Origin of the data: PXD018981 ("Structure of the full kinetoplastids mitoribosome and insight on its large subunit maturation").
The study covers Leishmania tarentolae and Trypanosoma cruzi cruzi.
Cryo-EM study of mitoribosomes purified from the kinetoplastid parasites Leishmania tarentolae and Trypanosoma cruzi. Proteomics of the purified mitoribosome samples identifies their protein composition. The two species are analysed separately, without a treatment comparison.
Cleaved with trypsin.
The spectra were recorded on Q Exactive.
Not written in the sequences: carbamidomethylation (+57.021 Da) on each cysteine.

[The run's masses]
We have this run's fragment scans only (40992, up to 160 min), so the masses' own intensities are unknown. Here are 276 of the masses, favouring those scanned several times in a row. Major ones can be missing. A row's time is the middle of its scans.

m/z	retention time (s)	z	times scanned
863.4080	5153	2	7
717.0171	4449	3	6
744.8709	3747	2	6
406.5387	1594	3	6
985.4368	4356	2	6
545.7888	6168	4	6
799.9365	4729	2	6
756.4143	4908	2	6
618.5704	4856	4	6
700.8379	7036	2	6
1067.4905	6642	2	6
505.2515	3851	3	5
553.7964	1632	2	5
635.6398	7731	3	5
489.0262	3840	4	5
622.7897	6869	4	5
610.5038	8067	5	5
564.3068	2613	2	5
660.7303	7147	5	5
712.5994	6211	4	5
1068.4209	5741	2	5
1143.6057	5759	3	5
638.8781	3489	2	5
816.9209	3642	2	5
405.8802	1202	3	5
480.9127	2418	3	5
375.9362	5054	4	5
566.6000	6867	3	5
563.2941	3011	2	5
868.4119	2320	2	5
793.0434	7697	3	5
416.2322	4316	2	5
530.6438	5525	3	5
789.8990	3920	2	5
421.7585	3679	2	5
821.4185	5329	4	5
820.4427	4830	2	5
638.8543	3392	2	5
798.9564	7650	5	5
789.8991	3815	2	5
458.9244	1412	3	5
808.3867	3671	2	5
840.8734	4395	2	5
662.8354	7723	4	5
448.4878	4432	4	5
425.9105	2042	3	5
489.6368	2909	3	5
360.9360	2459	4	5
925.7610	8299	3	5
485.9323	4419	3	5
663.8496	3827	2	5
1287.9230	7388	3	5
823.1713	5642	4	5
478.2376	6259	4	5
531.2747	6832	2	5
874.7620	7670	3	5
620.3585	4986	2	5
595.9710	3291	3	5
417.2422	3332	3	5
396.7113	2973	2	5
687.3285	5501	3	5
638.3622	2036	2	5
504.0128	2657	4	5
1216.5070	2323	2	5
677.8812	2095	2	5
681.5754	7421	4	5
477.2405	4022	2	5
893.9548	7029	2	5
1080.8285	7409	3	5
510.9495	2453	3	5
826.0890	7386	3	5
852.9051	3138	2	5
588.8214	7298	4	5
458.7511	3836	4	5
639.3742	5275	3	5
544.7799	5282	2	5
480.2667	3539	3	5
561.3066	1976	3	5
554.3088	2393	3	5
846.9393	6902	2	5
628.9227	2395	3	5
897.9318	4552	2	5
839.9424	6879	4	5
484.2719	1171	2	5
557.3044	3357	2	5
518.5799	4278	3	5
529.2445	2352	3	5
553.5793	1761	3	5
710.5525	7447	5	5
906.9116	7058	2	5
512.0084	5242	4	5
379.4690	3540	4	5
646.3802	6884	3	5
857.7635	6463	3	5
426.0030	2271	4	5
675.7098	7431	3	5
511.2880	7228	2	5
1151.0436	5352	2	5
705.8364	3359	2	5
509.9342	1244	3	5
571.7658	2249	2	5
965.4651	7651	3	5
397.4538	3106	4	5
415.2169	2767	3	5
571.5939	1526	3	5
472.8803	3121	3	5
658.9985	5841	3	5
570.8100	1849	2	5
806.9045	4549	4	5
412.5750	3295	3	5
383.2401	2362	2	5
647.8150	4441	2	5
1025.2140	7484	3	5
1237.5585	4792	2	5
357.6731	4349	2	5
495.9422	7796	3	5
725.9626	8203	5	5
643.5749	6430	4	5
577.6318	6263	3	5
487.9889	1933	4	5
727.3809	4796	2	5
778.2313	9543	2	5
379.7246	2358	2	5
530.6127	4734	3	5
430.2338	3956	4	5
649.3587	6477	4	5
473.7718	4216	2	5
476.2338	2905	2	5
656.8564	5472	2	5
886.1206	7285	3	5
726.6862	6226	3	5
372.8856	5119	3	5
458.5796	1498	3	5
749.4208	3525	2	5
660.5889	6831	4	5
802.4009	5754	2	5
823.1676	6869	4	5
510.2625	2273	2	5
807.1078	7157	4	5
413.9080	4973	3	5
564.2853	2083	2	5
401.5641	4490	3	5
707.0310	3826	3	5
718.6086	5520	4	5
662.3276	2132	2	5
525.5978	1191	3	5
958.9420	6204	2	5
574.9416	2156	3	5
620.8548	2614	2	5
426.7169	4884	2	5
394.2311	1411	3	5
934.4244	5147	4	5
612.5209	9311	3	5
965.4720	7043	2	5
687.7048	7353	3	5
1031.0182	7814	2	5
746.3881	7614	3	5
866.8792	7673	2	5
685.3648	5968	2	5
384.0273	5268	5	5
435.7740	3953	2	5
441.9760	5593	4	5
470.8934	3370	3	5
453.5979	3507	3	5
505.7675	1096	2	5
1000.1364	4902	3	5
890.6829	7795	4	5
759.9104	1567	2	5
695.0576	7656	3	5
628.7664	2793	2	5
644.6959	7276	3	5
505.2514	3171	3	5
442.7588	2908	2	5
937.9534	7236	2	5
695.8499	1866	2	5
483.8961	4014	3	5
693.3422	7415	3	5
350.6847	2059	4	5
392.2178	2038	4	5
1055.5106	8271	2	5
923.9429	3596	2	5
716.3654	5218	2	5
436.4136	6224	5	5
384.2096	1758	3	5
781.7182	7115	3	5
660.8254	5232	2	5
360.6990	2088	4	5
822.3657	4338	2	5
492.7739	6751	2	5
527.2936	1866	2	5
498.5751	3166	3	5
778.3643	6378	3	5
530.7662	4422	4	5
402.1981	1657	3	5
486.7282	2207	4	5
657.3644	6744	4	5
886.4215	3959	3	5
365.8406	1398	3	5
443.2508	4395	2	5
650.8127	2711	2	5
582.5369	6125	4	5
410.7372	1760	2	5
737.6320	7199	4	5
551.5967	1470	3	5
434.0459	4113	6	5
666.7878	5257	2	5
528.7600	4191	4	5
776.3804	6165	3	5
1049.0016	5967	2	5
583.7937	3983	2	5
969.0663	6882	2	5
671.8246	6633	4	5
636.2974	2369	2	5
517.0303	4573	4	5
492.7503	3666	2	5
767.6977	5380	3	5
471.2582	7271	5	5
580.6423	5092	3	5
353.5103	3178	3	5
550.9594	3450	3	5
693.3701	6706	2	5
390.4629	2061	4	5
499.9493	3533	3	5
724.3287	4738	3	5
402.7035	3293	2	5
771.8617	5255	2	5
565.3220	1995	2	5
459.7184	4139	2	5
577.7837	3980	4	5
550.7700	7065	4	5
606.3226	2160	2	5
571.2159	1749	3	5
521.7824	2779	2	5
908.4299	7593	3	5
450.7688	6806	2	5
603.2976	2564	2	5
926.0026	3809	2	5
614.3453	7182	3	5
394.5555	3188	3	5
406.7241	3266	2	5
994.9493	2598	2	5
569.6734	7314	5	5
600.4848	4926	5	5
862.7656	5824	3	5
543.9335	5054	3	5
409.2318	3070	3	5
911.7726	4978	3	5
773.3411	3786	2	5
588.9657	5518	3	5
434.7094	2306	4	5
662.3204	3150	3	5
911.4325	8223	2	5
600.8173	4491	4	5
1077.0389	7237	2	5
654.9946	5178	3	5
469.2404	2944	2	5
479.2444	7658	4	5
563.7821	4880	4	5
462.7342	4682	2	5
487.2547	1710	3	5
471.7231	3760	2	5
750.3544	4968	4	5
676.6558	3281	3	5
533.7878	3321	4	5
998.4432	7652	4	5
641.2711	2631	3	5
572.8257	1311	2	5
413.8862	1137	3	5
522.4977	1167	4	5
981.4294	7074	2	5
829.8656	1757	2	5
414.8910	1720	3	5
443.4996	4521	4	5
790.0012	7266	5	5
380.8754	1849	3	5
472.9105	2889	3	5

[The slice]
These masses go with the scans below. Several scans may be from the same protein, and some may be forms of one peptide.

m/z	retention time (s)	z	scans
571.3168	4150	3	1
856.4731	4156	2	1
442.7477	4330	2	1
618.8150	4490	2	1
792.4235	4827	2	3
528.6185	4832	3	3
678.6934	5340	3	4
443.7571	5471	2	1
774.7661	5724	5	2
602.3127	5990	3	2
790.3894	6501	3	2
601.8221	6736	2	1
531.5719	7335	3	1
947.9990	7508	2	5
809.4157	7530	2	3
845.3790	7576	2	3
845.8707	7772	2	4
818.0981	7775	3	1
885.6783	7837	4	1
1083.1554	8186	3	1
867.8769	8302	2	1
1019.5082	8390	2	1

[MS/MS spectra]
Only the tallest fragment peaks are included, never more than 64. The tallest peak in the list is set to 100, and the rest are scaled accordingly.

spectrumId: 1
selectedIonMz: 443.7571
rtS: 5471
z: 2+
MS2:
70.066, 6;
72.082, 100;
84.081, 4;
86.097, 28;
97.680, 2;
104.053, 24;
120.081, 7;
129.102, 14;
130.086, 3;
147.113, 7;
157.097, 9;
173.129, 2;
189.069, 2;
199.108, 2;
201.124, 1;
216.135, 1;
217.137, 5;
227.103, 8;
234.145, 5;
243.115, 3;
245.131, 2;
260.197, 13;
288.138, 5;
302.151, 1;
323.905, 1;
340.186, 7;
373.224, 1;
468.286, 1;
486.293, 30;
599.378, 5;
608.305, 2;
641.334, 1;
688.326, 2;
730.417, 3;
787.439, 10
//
Ions assigned: y1 +K (147.113), y2 +L (260.197), y4 +PE (486.293), y5 +L (599.378), y6 +M (730.417), y7 +G (787.439), b2 +VG (157.097), b3 +M (288.138), y1-NH3 (130.086), y4-H2O (468.286), a2 (129.102), int(GM) (189.069), int(PE-CO) (199.108), int(ML-CO) (217.137), int(PE) (227.103), int(ML) (245.131), int(GML) (302.151), int(LPE) (340.186), immonium P (70.066), immonium V (72.082), immonium K-NH3 (84.081), immonium L/I (86.097), immonium M (104.053)
Proposed sequence: VGMLPELK - 99%
Source protein: Uncharacterized protein (LtaPh_2612500, A0A640KK99)

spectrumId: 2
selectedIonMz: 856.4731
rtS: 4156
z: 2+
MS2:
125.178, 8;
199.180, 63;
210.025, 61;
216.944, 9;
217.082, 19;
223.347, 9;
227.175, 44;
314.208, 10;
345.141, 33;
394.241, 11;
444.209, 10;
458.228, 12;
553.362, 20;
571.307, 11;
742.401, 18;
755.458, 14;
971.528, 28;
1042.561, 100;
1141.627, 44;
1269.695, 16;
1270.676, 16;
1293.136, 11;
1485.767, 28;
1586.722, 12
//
Ions assigned: y4 (553.362), y6 +TT (755.458), y8 +DT (971.528), y9 +A (1042.561), y10 +V (1141.627), y11 +Q (1269.695), y13 +SE (1485.767), b2 +LL (227.175), b3 +S (314.208), b5 +EQ (571.307), a2 (199.180), int(SE) (217.082), int(SEQ) (345.141), int(SEQV) (444.209), int(LSEQ) (458.228)
Proposed sequence: LLSEQVADTTTHLRK - 99%
Source protein: Uncharacterized protein (LtaPh_3001100, A0A640KMV1)

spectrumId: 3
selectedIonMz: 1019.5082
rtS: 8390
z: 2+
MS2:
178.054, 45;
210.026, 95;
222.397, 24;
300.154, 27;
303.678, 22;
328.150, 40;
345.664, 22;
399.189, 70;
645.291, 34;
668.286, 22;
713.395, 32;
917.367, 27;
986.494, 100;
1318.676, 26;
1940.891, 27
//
Ions assigned: y6 (713.395), y9 +GSE (986.494), b3 +(ac)-GDI (328.150), b4 +A (399.189), b6-H2O (645.291), a3 (300.154)
Proposed sequence: (ac)-GDIAYTYILGSEPALEQR - 60%; alternatively none of these - 40%
Source protein: Ribonuclease II-like protein, putative (LtaPh_2804600, A0A640KKF3), if the peptide is right

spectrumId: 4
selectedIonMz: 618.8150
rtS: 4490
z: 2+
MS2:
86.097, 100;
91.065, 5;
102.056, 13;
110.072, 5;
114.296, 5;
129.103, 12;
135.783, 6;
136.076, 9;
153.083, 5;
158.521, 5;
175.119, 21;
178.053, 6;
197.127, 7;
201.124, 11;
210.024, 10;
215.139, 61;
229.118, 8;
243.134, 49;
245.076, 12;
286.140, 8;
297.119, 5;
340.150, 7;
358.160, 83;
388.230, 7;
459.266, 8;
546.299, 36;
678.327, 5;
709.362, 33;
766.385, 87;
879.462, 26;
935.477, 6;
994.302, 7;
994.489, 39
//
Ions assigned: y1 +R (175.119), y4 +AAA (388.230), y5 +A (459.266), y6 +S (546.299), y7 +Y (709.362), y8 +G (766.385), y9 +L (879.462), y10 +D (994.489), b2 +LE (243.134), b3 +D (358.160), b3-H2O (340.150), a2 (215.139), int(DL-CO) (201.124), int(DL) (229.118), int(ED) (245.076), int(DLG) (286.140), immonium L/I (86.097), immonium E (102.056), immonium Y (136.076)
Proposed sequence: LEDLGYSAAAAR - 99%
Source protein: DNA photolyase, putative (LtaPh_0903600, A0A640K9A1)

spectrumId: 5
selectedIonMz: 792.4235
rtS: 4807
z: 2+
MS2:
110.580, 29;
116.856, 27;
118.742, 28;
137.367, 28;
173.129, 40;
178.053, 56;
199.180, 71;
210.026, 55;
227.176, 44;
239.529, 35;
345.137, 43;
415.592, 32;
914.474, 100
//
Ions assigned: y8 (914.474), b2 +LL (227.176), a2 (199.180)
Proposed sequence: LLSEQVADTTTHLR - 60%; alternatively none of these - 40%
Source protein: Uncharacterized protein (LtaPh_3001100, A0A640KMV1), if the peptide is right

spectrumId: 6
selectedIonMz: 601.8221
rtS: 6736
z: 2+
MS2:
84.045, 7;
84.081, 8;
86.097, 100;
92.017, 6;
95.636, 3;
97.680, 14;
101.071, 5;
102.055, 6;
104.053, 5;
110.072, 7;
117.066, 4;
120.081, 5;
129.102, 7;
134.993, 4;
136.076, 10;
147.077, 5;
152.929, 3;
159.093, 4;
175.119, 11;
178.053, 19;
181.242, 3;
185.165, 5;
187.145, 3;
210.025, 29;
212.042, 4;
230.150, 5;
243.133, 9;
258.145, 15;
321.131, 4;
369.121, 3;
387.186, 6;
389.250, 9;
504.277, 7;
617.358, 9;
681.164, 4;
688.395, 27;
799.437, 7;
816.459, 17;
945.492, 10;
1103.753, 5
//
Ions assigned: y1 +R (175.119), y3 +TL (389.250), y4 +D (504.277), y5 +L (617.358), y6 +A (688.395), y7 +Q (816.459), y8 +E (945.492), b3 +SGL (258.145), b4 +E (387.186), y7-NH3 (799.437), a2 (117.066), a3 (230.150), int(LE) (243.133), immonium E-H2O (84.045), immonium L/I (86.097), immonium Q (101.071), immonium E (102.055)
Proposed sequence: SGLEQALDTLR - 99%
Source protein: Methyltransferase domain-containing protein (LtaPh_3402200, A0A640KX16)

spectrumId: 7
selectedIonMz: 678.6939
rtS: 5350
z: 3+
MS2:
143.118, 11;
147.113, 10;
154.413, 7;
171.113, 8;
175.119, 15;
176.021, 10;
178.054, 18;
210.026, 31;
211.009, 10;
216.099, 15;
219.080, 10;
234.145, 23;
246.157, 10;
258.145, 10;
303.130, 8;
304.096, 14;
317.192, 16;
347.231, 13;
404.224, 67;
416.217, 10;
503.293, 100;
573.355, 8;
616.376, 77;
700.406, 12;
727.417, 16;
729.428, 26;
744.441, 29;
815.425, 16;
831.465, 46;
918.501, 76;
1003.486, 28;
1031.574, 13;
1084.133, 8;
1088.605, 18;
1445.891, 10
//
Ions assigned: y1 +R (175.119), y2 +A (246.157), y3 +A (317.192), y4 +S (404.224), y5 +V (503.293), y6 +L (616.376), y7 +Q (744.441), y8 +S (831.465), y9 +S (918.501), y10 +L (1031.574), y11 +G (1088.605), b7 (700.406), b8 +D (815.425), b10 +MG (1003.486), y7-NH3 (727.417), b3-NH3(2+) (171.113), int(SQ) (216.099), int(GLS) (258.145), int(SSQ) (303.130), int(DMG) (304.096), int(LSSQ) (416.217)
Proposed sequence: TKKGDAVDMGLSSQLVSAAR - 99%
Source protein: Uncharacterized protein (LtaPh_2612500, A0A640KK99)

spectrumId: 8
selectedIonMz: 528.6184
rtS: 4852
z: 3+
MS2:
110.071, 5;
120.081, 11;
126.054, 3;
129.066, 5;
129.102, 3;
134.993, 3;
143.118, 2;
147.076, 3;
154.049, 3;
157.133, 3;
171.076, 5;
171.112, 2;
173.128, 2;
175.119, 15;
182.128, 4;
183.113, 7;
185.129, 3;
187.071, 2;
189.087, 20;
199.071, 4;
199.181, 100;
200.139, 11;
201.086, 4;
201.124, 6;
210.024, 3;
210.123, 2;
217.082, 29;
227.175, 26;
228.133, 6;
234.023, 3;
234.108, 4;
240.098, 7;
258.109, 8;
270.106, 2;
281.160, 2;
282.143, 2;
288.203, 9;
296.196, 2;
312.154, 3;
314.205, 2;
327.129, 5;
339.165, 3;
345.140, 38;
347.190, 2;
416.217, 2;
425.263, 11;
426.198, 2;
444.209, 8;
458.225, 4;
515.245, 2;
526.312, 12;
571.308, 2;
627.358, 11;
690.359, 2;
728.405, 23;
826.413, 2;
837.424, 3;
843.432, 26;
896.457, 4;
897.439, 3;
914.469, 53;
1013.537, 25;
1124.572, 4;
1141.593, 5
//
Against scan 2, this peptide measures about 128.10 Da lighter. Shared peaks include that scan's b2, b3 and b5. Moved by the same mass: scan 2's y4 to 425.263 (y3 here), y6 to 627.358 (y5 here), y8 to 843.432 (y7 here), y9 to 914.469 (y8 here), y10 to 1013.537 (y9 here).
Ions assigned: y1 +R (175.119), y2 +L (288.203), y3 +H (425.263), y4 +T (526.312), y5 +T (627.358), y6 +T (728.405), y7 +D (843.432), y8 +A (914.469), y9 +V (1013.537), y10 +Q (1141.593), b2 +LL (227.175), b3 +S (314.205), b5 +EQ (571.308), y7-NH3 (826.413), y8-H2O (896.457), y8-NH3 (897.439), y10-NH3 (1124.572), b3-H2O (296.196), a2 (199.181), int(VA-CO) (143.118), int(VA) (171.112), int(LS-CO) (173.128), int(LS-H2O) (183.113), int(AD) (187.071), int(SE-CO) (189.087), int(SE-H2O) (199.071), int(QV-CO) (200.139), int(LS) (201.124), int(SE) (217.082), int(QV) (228.133), int(EQ-H2O) (240.098), int(EQ) (258.109), int(SEQ-H2O) (327.129), int(SEQ) (345.140), int(SEQV) (444.209), int(LSEQ) (458.225), immonium H (110.071)
Proposed sequence: LLSEQVADTTTHLR - 99%
Source protein: Uncharacterized protein (LtaPh_3001100, A0A640KMV1)

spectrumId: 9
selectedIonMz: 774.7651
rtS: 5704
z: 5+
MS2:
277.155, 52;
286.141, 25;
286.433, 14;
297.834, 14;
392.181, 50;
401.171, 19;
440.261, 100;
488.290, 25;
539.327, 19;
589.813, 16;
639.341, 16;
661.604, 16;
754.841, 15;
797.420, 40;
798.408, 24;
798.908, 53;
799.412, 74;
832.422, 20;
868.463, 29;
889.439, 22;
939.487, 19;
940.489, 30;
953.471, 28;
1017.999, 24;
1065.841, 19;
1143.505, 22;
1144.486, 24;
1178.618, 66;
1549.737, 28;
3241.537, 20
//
Ions assigned: -
Proposed sequence: unassigned

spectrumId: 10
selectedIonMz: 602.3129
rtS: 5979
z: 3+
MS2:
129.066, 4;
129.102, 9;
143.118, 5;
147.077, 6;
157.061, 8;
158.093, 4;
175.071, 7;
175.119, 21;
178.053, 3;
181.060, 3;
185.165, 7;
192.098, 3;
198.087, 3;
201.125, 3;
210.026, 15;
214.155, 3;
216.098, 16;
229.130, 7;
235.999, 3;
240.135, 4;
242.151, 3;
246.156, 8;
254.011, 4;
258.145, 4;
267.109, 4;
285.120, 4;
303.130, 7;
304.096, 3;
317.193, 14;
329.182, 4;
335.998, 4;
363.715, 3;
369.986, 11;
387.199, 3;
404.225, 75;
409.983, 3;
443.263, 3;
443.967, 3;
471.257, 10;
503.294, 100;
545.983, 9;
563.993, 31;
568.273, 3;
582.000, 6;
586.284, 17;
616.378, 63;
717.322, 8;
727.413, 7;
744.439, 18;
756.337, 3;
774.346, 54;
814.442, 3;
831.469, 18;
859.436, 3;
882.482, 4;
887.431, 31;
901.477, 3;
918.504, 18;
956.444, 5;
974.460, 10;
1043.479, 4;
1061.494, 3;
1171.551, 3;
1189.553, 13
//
Relative to scan 7, this peptide measures about 229.14 Da lighter. Recurring here: scan 7's y2, y3, y4, y5, y6, y7, y8 and y9. Shifted by that mass: that scan's b7 to 471.257 (b5 here), b8 to 586.284 (b6 here), b10 to 774.346 (b8 here).
Ions assigned: y1 +R (175.119), y2 +A (246.156), y3 +A (317.193), y4 +S (404.225), y5 +V (503.294), y6 +L (616.378), y7 +Q (744.439), y8 +S (831.469), y9 +S (918.504), b5 (471.257), b6 +D (586.284), b7 +M (717.322), b8 +G (774.346), b9 +L (887.431), b10 +S (974.460), b11 +S (1061.494), b12 +Q (1189.553), y1-NH3 (158.093), y2-NH3 (229.130), y4-NH3 (387.199), y7-NH3 (727.413), y7-H2O(2+) (363.715), y8-NH3 (814.442), y9-NH3 (901.477), b6-H2O (568.273), b8-H2O (756.337), b10-H2O (956.444), b11-H2O (1043.479), b12-H2O (1171.551), a5 (443.263), a9 (859.436), int(SS-CO) (147.077), int(SS-H2O) (157.061), int(SS) (175.071), int(SQ-H2O) (198.087), int(LS) (201.125), int(QL-CO) (214.155), int(SQ) (216.098), int(GLS-H2O) (240.135), int(QL) (242.151), int(GLS) (258.145), int(SSQ-H2O) (285.120), int(SSQ) (303.130), int(DMG) (304.096), int(SQL) (329.182)
Proposed sequence: KGDAVDMGLSSQLVSAAR - 99%
Source protein: Uncharacterized protein (LtaPh_2612500, A0A640KK99)

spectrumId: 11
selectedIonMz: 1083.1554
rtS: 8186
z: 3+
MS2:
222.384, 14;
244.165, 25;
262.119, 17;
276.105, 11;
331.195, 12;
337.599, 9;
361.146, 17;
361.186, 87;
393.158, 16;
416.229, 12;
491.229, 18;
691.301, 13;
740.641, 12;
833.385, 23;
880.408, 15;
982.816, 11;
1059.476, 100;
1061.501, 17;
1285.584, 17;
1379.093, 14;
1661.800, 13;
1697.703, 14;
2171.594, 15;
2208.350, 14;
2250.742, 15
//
Ions assigned: y2 +PK (244.165), y3 +S (331.195), y4 +C (491.229), y6 +AE (691.301), y8 +AA (833.385), y10 +PE (1059.476), b3 +VNF (361.186), int(NF) (262.119), int(NFM) (393.158)
Proposed sequence: VNFMWWYEMSDARDATALPEAAAECSPK picked at isotope +1 - 90%
Source protein: Uncharacterized protein (LtaPh_3001100, A0A640KMV1)

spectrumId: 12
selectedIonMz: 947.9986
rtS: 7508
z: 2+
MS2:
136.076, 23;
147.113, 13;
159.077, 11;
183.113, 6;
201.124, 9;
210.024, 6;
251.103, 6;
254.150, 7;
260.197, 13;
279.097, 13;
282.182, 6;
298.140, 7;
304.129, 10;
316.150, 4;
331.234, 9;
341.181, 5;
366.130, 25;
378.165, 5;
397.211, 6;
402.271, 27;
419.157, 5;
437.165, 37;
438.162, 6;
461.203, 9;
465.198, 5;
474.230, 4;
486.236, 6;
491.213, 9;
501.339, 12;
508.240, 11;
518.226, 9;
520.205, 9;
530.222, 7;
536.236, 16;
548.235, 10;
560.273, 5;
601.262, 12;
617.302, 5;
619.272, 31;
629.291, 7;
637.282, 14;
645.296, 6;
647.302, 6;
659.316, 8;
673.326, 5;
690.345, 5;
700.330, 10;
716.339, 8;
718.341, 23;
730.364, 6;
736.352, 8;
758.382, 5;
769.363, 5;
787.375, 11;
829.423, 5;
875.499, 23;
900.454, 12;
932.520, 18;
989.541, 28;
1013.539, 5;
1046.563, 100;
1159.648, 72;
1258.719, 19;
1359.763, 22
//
Ions assigned: -
Proposed sequence: no peptide assigned

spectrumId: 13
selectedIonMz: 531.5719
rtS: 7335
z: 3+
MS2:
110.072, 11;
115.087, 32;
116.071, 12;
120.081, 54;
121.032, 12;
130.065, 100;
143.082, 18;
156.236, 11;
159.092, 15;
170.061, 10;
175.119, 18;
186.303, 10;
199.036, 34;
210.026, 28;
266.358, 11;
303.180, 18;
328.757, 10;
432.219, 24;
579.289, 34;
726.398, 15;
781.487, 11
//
Ions assigned: -
Proposed sequence: unknown

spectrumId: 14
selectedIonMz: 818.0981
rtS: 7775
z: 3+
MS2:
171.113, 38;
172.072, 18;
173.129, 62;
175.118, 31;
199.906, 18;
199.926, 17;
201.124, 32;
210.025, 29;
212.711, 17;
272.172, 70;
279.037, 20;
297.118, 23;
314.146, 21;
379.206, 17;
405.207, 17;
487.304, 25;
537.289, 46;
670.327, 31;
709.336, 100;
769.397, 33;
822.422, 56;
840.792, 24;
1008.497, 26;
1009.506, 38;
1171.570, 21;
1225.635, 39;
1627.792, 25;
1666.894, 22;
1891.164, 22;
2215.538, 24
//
Ions assigned: y1 +R (175.118), y3 +TE (405.207), y5 +QH (670.327), y6 +V (769.397), y10 (1225.635), b2 +VA (171.113), b17-NH3 (1666.894), int(ANGA) (314.146)
Proposed sequence: VANGAADILTTSITQQVVQHTER - 90%
Source protein: Potassium voltage-gated channel, putative (LtaPh_1915600, A0A640KG64)
Likely also present: ISLHNKWGTLQYWLGDQHPR [z=3] - b2 (201.124), y2 (272.172), y4 (537.289), y6 (709.336), y7 (822.422), y8 (1008.497), y9 (1171.570)

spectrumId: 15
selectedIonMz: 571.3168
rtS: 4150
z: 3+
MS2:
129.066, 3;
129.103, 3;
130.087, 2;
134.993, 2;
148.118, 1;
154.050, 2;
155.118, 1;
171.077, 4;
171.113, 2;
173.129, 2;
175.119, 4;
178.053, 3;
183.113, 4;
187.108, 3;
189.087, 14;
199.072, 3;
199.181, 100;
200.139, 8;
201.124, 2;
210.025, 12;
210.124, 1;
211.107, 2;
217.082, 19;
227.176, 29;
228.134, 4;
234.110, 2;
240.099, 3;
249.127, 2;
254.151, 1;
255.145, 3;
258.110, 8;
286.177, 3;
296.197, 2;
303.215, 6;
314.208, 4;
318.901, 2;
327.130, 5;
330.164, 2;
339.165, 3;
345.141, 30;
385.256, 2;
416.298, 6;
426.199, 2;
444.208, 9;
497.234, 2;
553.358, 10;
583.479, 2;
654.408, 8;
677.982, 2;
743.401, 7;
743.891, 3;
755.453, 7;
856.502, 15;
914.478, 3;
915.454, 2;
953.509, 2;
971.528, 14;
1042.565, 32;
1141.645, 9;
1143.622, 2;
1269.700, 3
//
Same neutral mass as scan 2, at another charge and at about the same time. The peaks in common include that scan's b2, b3, y4, y6, y8, y9, y10 and y11.
Ions assigned: y2 +RK (303.215), y3 +L (416.298), y4 +H (553.358), y5 +T (654.408), y6 +T (755.453), y7 +T (856.502), y8 +D (971.528), y9 +A (1042.565), y10 +V (1141.645), y11 +Q (1269.700), b2 +LL (227.176), b3 +S (314.208), y1-H2O (129.103), y1-NH3 (130.087), y3-NH3(2+) (200.139), y8-H2O (953.509), b3-H2O (296.197), a2 (199.181), int(VA) (171.113), int(LS-CO) (173.129), int(LS-H2O) (183.113), int(SE-CO) (189.087), int(SE-H2O) (199.072), int(LS) (201.124), int(SE) (217.082), int(QV) (228.134), int(EQ-H2O) (240.099), int(EQ) (258.110), int(SEQ-H2O) (327.130), int(LSE) (330.164), int(SEQ) (345.141), int(SEQV) (444.208)
Proposed sequence: LLSEQVADTTTHLRK - 99%
Source protein: Uncharacterized protein (LtaPh_3001100, A0A640KMV1)

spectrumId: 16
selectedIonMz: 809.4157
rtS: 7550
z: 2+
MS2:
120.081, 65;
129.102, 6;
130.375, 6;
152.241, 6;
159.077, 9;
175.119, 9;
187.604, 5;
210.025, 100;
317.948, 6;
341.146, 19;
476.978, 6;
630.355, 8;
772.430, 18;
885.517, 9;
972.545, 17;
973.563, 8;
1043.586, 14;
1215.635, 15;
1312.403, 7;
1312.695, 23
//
Ions assigned: -
Proposed sequence: unidentified

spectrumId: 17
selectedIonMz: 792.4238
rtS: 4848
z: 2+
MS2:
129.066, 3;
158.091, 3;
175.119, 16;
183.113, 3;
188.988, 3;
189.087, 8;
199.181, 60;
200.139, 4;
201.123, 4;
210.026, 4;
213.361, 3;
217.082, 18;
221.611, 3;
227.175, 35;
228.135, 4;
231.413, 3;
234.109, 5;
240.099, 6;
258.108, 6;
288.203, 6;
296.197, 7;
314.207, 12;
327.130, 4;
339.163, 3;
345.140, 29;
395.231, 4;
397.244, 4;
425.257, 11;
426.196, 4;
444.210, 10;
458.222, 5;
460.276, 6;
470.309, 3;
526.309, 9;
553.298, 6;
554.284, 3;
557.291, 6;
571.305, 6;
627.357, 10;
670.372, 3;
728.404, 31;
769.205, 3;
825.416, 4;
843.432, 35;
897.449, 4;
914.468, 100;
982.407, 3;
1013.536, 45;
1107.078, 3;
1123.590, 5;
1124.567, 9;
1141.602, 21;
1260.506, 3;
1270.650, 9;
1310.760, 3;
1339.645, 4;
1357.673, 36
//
The same neutral mass as scan 8, in a different charge state and at about the same time. The peaks in common include that scan's y3, y4, y5, y6, y7, y8, y9 and y10.
Ions assigned: y1 +R (175.119), y2 +L (288.203), y3 +H (425.257), y4 +T (526.309), y5 +T (627.357), y6 +T (728.404), y7 +D (843.432), y8 +A (914.468), y9 +V (1013.536), y10 +Q (1141.602), y12 +SE (1357.673), b2 +LL (227.175), b3 +S (314.207), b5 +EQ (571.305), b6 +V (670.372), y1-NH3 (158.091), y7-H2O (825.416), y8-NH3 (897.449), y10-H2O (1123.590), y10-NH3 (1124.567), b3-H2O (296.197), b5-H2O (553.298), b5-NH3 (554.284), a2 (199.181), int(LS-H2O) (183.113), int(SE-CO) (189.087), int(QV-CO) (200.139), int(LS) (201.123), int(SE) (217.082), int(QV) (228.135), int(EQ-H2O) (240.099), int(EQ) (258.108), int(SEQ-H2O) (327.130), int(SEQ) (345.140), int(SEQV) (444.210), int(LSEQ) (458.222)
Proposed sequence: LLSEQVADTTTHLR - 99%
Source protein: Uncharacterized protein (LtaPh_3001100, A0A640KMV1)

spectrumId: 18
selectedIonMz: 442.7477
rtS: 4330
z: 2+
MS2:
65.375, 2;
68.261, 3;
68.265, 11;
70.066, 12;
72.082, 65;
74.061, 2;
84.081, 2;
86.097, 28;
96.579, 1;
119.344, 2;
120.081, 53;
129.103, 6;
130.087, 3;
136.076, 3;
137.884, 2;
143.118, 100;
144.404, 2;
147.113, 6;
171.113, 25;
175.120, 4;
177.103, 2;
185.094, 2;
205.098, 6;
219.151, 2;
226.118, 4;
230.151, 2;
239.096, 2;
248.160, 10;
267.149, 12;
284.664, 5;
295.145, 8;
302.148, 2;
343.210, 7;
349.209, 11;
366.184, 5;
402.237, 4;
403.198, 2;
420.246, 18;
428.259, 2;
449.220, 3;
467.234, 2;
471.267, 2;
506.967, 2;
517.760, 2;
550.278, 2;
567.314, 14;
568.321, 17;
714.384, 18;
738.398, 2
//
Ions assigned: y1 +K (147.113), y2 +T (248.160), y3 +T (349.209), y4 +A (420.246), y5 +F (567.314), y6 +F (714.384), b2 +AV (171.113), y1-H2O (129.103), y1-NH3 (130.087), y2-H2O (230.151), y4-H2O (402.237), a2 (143.118), int(FF-CO) (267.149), int(FF) (295.145), int(FFA) (366.184), immonium V (72.082), immonium T (74.061), immonium K-NH3 (84.081), immonium F (120.081)
Proposed sequence: AVFFATTK - 99%
Source protein: Potassium voltage-gated channel, putative (LtaPh_1915600, A0A640KG64)

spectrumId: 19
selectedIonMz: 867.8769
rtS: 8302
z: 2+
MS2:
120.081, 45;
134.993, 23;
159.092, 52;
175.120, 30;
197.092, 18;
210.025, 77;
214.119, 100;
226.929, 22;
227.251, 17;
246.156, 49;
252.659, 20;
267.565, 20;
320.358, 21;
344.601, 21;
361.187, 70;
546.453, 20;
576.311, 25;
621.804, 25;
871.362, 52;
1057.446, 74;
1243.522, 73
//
Ions assigned: y1 +R (175.120), y2 +A (246.156), y7 (871.362), y8 +W (1057.446), y9 +W (1243.522), b2 +VN (214.119), b3 +F (361.187), b2-NH3 (197.092), immonium F (120.081), immonium W (159.092)
Proposed sequence: VNFMWWYEMSDAR - 99%
Source protein: Uncharacterized protein (LtaPh_3001100, A0A640KMV1)

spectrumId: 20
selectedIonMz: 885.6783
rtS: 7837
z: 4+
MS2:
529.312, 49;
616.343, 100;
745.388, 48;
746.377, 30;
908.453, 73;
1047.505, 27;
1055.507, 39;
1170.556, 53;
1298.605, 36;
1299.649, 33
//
Ions assigned: y5 (529.312), y6 +S (616.343), y7 +E (745.388), y8 +Y (908.453), y10 +DF (1170.556), y11 +Q (1298.605), y23-H2O(2+) (1299.649)
Proposed sequence: GAVPHTSHHWTALVPTYSGLEQDFYESPSAVR - 60%; alternatively none of these - 40%
Source protein: Methyltransferase domain-containing protein (LtaPh_3402200, A0A640KX16), if the peptide is right

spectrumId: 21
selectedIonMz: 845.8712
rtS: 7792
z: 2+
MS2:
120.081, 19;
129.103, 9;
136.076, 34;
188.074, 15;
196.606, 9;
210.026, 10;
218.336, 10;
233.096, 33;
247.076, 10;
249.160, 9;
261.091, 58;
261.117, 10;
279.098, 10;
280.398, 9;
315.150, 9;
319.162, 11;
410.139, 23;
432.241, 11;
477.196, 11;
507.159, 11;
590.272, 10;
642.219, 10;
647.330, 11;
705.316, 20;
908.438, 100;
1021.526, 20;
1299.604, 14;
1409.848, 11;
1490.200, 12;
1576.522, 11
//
Ions assigned: y3 +N(deam)GK (319.162), y8 (908.438), y9 +L (1021.526), y11 +DY (1299.604), b2 +ME (261.091), b4 +MD (507.159), y1-H2O (129.103), a2 (233.096), int(MD) (247.076), int(DY) (279.098), int(MDY) (410.139), int(PYTD) (477.196), immonium Y (136.076)
Proposed sequence: MEMDYLPYTDLN(deam)GK - 90%
Source protein: Uncharacterized protein (LtaPh_3001100, A0A640KMV1)

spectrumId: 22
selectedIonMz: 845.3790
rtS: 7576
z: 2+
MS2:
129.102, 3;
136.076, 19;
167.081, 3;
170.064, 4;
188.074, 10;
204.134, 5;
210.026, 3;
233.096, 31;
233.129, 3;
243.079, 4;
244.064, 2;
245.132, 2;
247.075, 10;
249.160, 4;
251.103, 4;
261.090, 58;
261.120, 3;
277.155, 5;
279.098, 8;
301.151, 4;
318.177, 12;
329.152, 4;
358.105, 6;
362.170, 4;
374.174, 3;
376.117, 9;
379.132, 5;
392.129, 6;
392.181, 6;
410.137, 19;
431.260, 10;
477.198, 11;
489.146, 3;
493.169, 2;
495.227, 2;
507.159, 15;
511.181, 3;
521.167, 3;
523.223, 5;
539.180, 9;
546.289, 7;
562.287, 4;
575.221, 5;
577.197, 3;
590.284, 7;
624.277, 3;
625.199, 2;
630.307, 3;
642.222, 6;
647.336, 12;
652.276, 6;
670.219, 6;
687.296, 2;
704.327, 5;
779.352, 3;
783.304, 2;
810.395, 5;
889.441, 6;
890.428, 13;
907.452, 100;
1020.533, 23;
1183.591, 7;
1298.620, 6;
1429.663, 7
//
Compared with scan 21, this peptide measures about 0.98 Da lighter. Shared peaks include that scan's b2 and b4. Shifted by that mass: that scan's y3 to 318.177, y8 to 907.452, y9 to 1020.533, y11 to 1298.620.
Ions assigned: y2 +GK (204.134), y3 +N (318.177), y4 +L (431.260), y5 +D (546.289), y6 +T (647.336), y7 +Y (810.395), y8 +P (907.452), y9 +L (1020.533), y10 +Y (1183.591), y11 +D (1298.620), y12 +M (1429.663), b2 +ME (261.090), b3 +M (392.129), b4 +D (507.159), b5 +Y (670.219), b6 +L (783.304), y1-H2O (129.102), y3-NH3 (301.151), y6-NH3 (630.307), y8-H2O (889.441), y8-NH3 (890.428), b2-H2O (243.079), b4-H2O (489.146), a2 (233.096), a5 (642.222), int(MD) (247.075), int(YL-CO) (249.160), int(DY-CO) (251.103), int(YL) (277.155), int(DY) (279.098), int(EMD-H2O) (358.105), int(PYT) (362.170), int(EMD) (376.117), int(DYL) (392.181), int(MDY) (410.137), int(PYTD) (477.198), int(MDYL) (523.223), int(EMDY) (539.180), int(PYTDL) (590.284), int(PYTDLN) (704.327), immonium Y (136.076)
Proposed sequence: MEMDYLPYTDLNGK - 99%
Source protein: Uncharacterized protein (LtaPh_3001100, A0A640KMV1)

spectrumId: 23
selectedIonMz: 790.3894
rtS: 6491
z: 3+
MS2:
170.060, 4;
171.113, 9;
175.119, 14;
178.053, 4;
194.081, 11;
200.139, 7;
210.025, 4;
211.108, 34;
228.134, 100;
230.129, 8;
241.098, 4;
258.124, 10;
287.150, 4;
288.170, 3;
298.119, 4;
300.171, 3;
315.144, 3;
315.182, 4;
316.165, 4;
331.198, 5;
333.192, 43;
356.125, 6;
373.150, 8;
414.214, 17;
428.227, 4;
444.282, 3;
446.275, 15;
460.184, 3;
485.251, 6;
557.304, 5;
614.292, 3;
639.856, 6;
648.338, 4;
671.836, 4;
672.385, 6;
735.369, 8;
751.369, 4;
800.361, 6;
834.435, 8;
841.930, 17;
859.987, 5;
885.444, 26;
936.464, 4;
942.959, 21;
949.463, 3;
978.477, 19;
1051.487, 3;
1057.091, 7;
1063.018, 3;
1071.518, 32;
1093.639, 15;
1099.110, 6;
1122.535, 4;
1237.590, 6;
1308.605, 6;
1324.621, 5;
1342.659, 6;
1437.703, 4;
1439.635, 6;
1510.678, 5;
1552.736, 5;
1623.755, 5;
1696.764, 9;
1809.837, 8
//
Ions assigned: y2 +WK (333.192), y3 +I (446.275), y5 +SD (648.338), y6 +S (735.369), y7 +V (834.435), y8 +D (949.463), y12 (1342.659), y12(2+) (671.836), y15(2+) +PSR (841.930), y16(2+) +S (885.444), y17(2+) +D (942.959), y18(2+) +A (978.477), y19(2+) +W (1071.518), b2 +VQ (228.134), b3 +W (414.214), b4 +A (485.251), y2-H2O (315.182), y2-NH3 (316.165), b2-NH3 (211.108), a2 (200.139), int(WA-CO) (230.129), int(WA) (258.124), int(QW-CO) (287.150), int(IW) (300.171), int(QW) (315.144), int(WAD) (373.150), int(SPSR) (428.227), int(WADS) (460.184)
Proposed sequence: VQWADSPSRPPAQDVSSDIWK - 99%
Source protein: Potassium voltage-gated channel, putative (LtaPh_1915600, A0A640KG64)

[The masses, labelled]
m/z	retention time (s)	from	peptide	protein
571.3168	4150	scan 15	LLSEQVADTTTHLRK	Uncharacterized protein (A0A640KMV1)
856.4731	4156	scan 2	LLSEQVADTTTHLRK	Uncharacterized protein (A0A640KMV1)
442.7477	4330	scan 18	AVFFATTK	Potassium voltage-gated channel, putative (A0A640KG64)
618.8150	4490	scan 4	LEDLGYSAAAAR	DNA photolyase, putative (A0A640K9A1)
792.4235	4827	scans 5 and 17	LLSEQVADTTTHLR	Uncharacterized protein (A0A640KMV1)
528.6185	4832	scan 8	LLSEQVADTTTHLR	Uncharacterized protein (A0A640KMV1)
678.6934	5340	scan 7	TKKGDAVDMGLSSQLVSAAR	Uncharacterized protein (A0A640KK99)
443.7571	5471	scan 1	VGMLPELK	Uncharacterized protein (A0A640KK99)
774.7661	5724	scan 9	not assigned	-
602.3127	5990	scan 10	KGDAVDMGLSSQLVSAAR	Uncharacterized protein (A0A640KK99)
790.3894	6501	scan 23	VQWADSPSRPPAQDVSSDIWK	Potassium voltage-gated channel, putative (A0A640KG64)
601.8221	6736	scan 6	SGLEQALDTLR	Methyltransferase domain-containing protein (A0A640KX16)
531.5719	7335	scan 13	not assigned	-
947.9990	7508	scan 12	not assigned	-
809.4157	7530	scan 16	not assigned	-
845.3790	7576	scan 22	MEMDYLPYTDLNGK	Uncharacterized protein (A0A640KMV1)
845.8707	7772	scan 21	MEMDYLPYTDLN(deam)GK	Uncharacterized protein (A0A640KMV1)
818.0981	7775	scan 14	VANGAADILTTSITQQVVQHTER	Potassium voltage-gated channel, putative (A0A640KG64)
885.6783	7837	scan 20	GAVPHTSHHWTALVPTYSGLEQDFYESPSAVR (uncertain)	Methyltransferase domain-containing protein (A0A640KX16), if the peptide is right
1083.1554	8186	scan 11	VNFMWWYEMSDARDATALPEAAAECSPK picked at isotope +1	Uncharacterized protein (A0A640KMV1)
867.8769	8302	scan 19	VNFMWWYEMSDAR	Uncharacterized protein (A0A640KMV1)
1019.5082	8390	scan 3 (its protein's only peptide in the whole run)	(ac)-GDIAYTYILGSEPALEQR (uncertain)	Ribonuclease II-like protein, putative (A0A640KKF3), if the peptide is right (rests on one peptide)

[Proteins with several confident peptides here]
- Scans 1, 7 and 10: 3 peptides of Uncharacterized protein (LtaPh_2612500, A0A640KK99). These scans cover residues 228-235 and 239-258 of its 279 residues.
- Scans 2, 8, 11, 15, 17, 19, 21 and 22: 5 peptides of Uncharacterized protein (LtaPh_3001100, A0A640KMV1). These scans cover residues 178-192 and 196-237 of its 240 residues. Scan 5 may belong here too.
- Scans 14, 18 and 23: 3 peptides of Potassium voltage-gated channel, putative (LtaPh_1915600, A0A640KG64). These scans cover residues 180-210 and 280-300 of its 300 residues.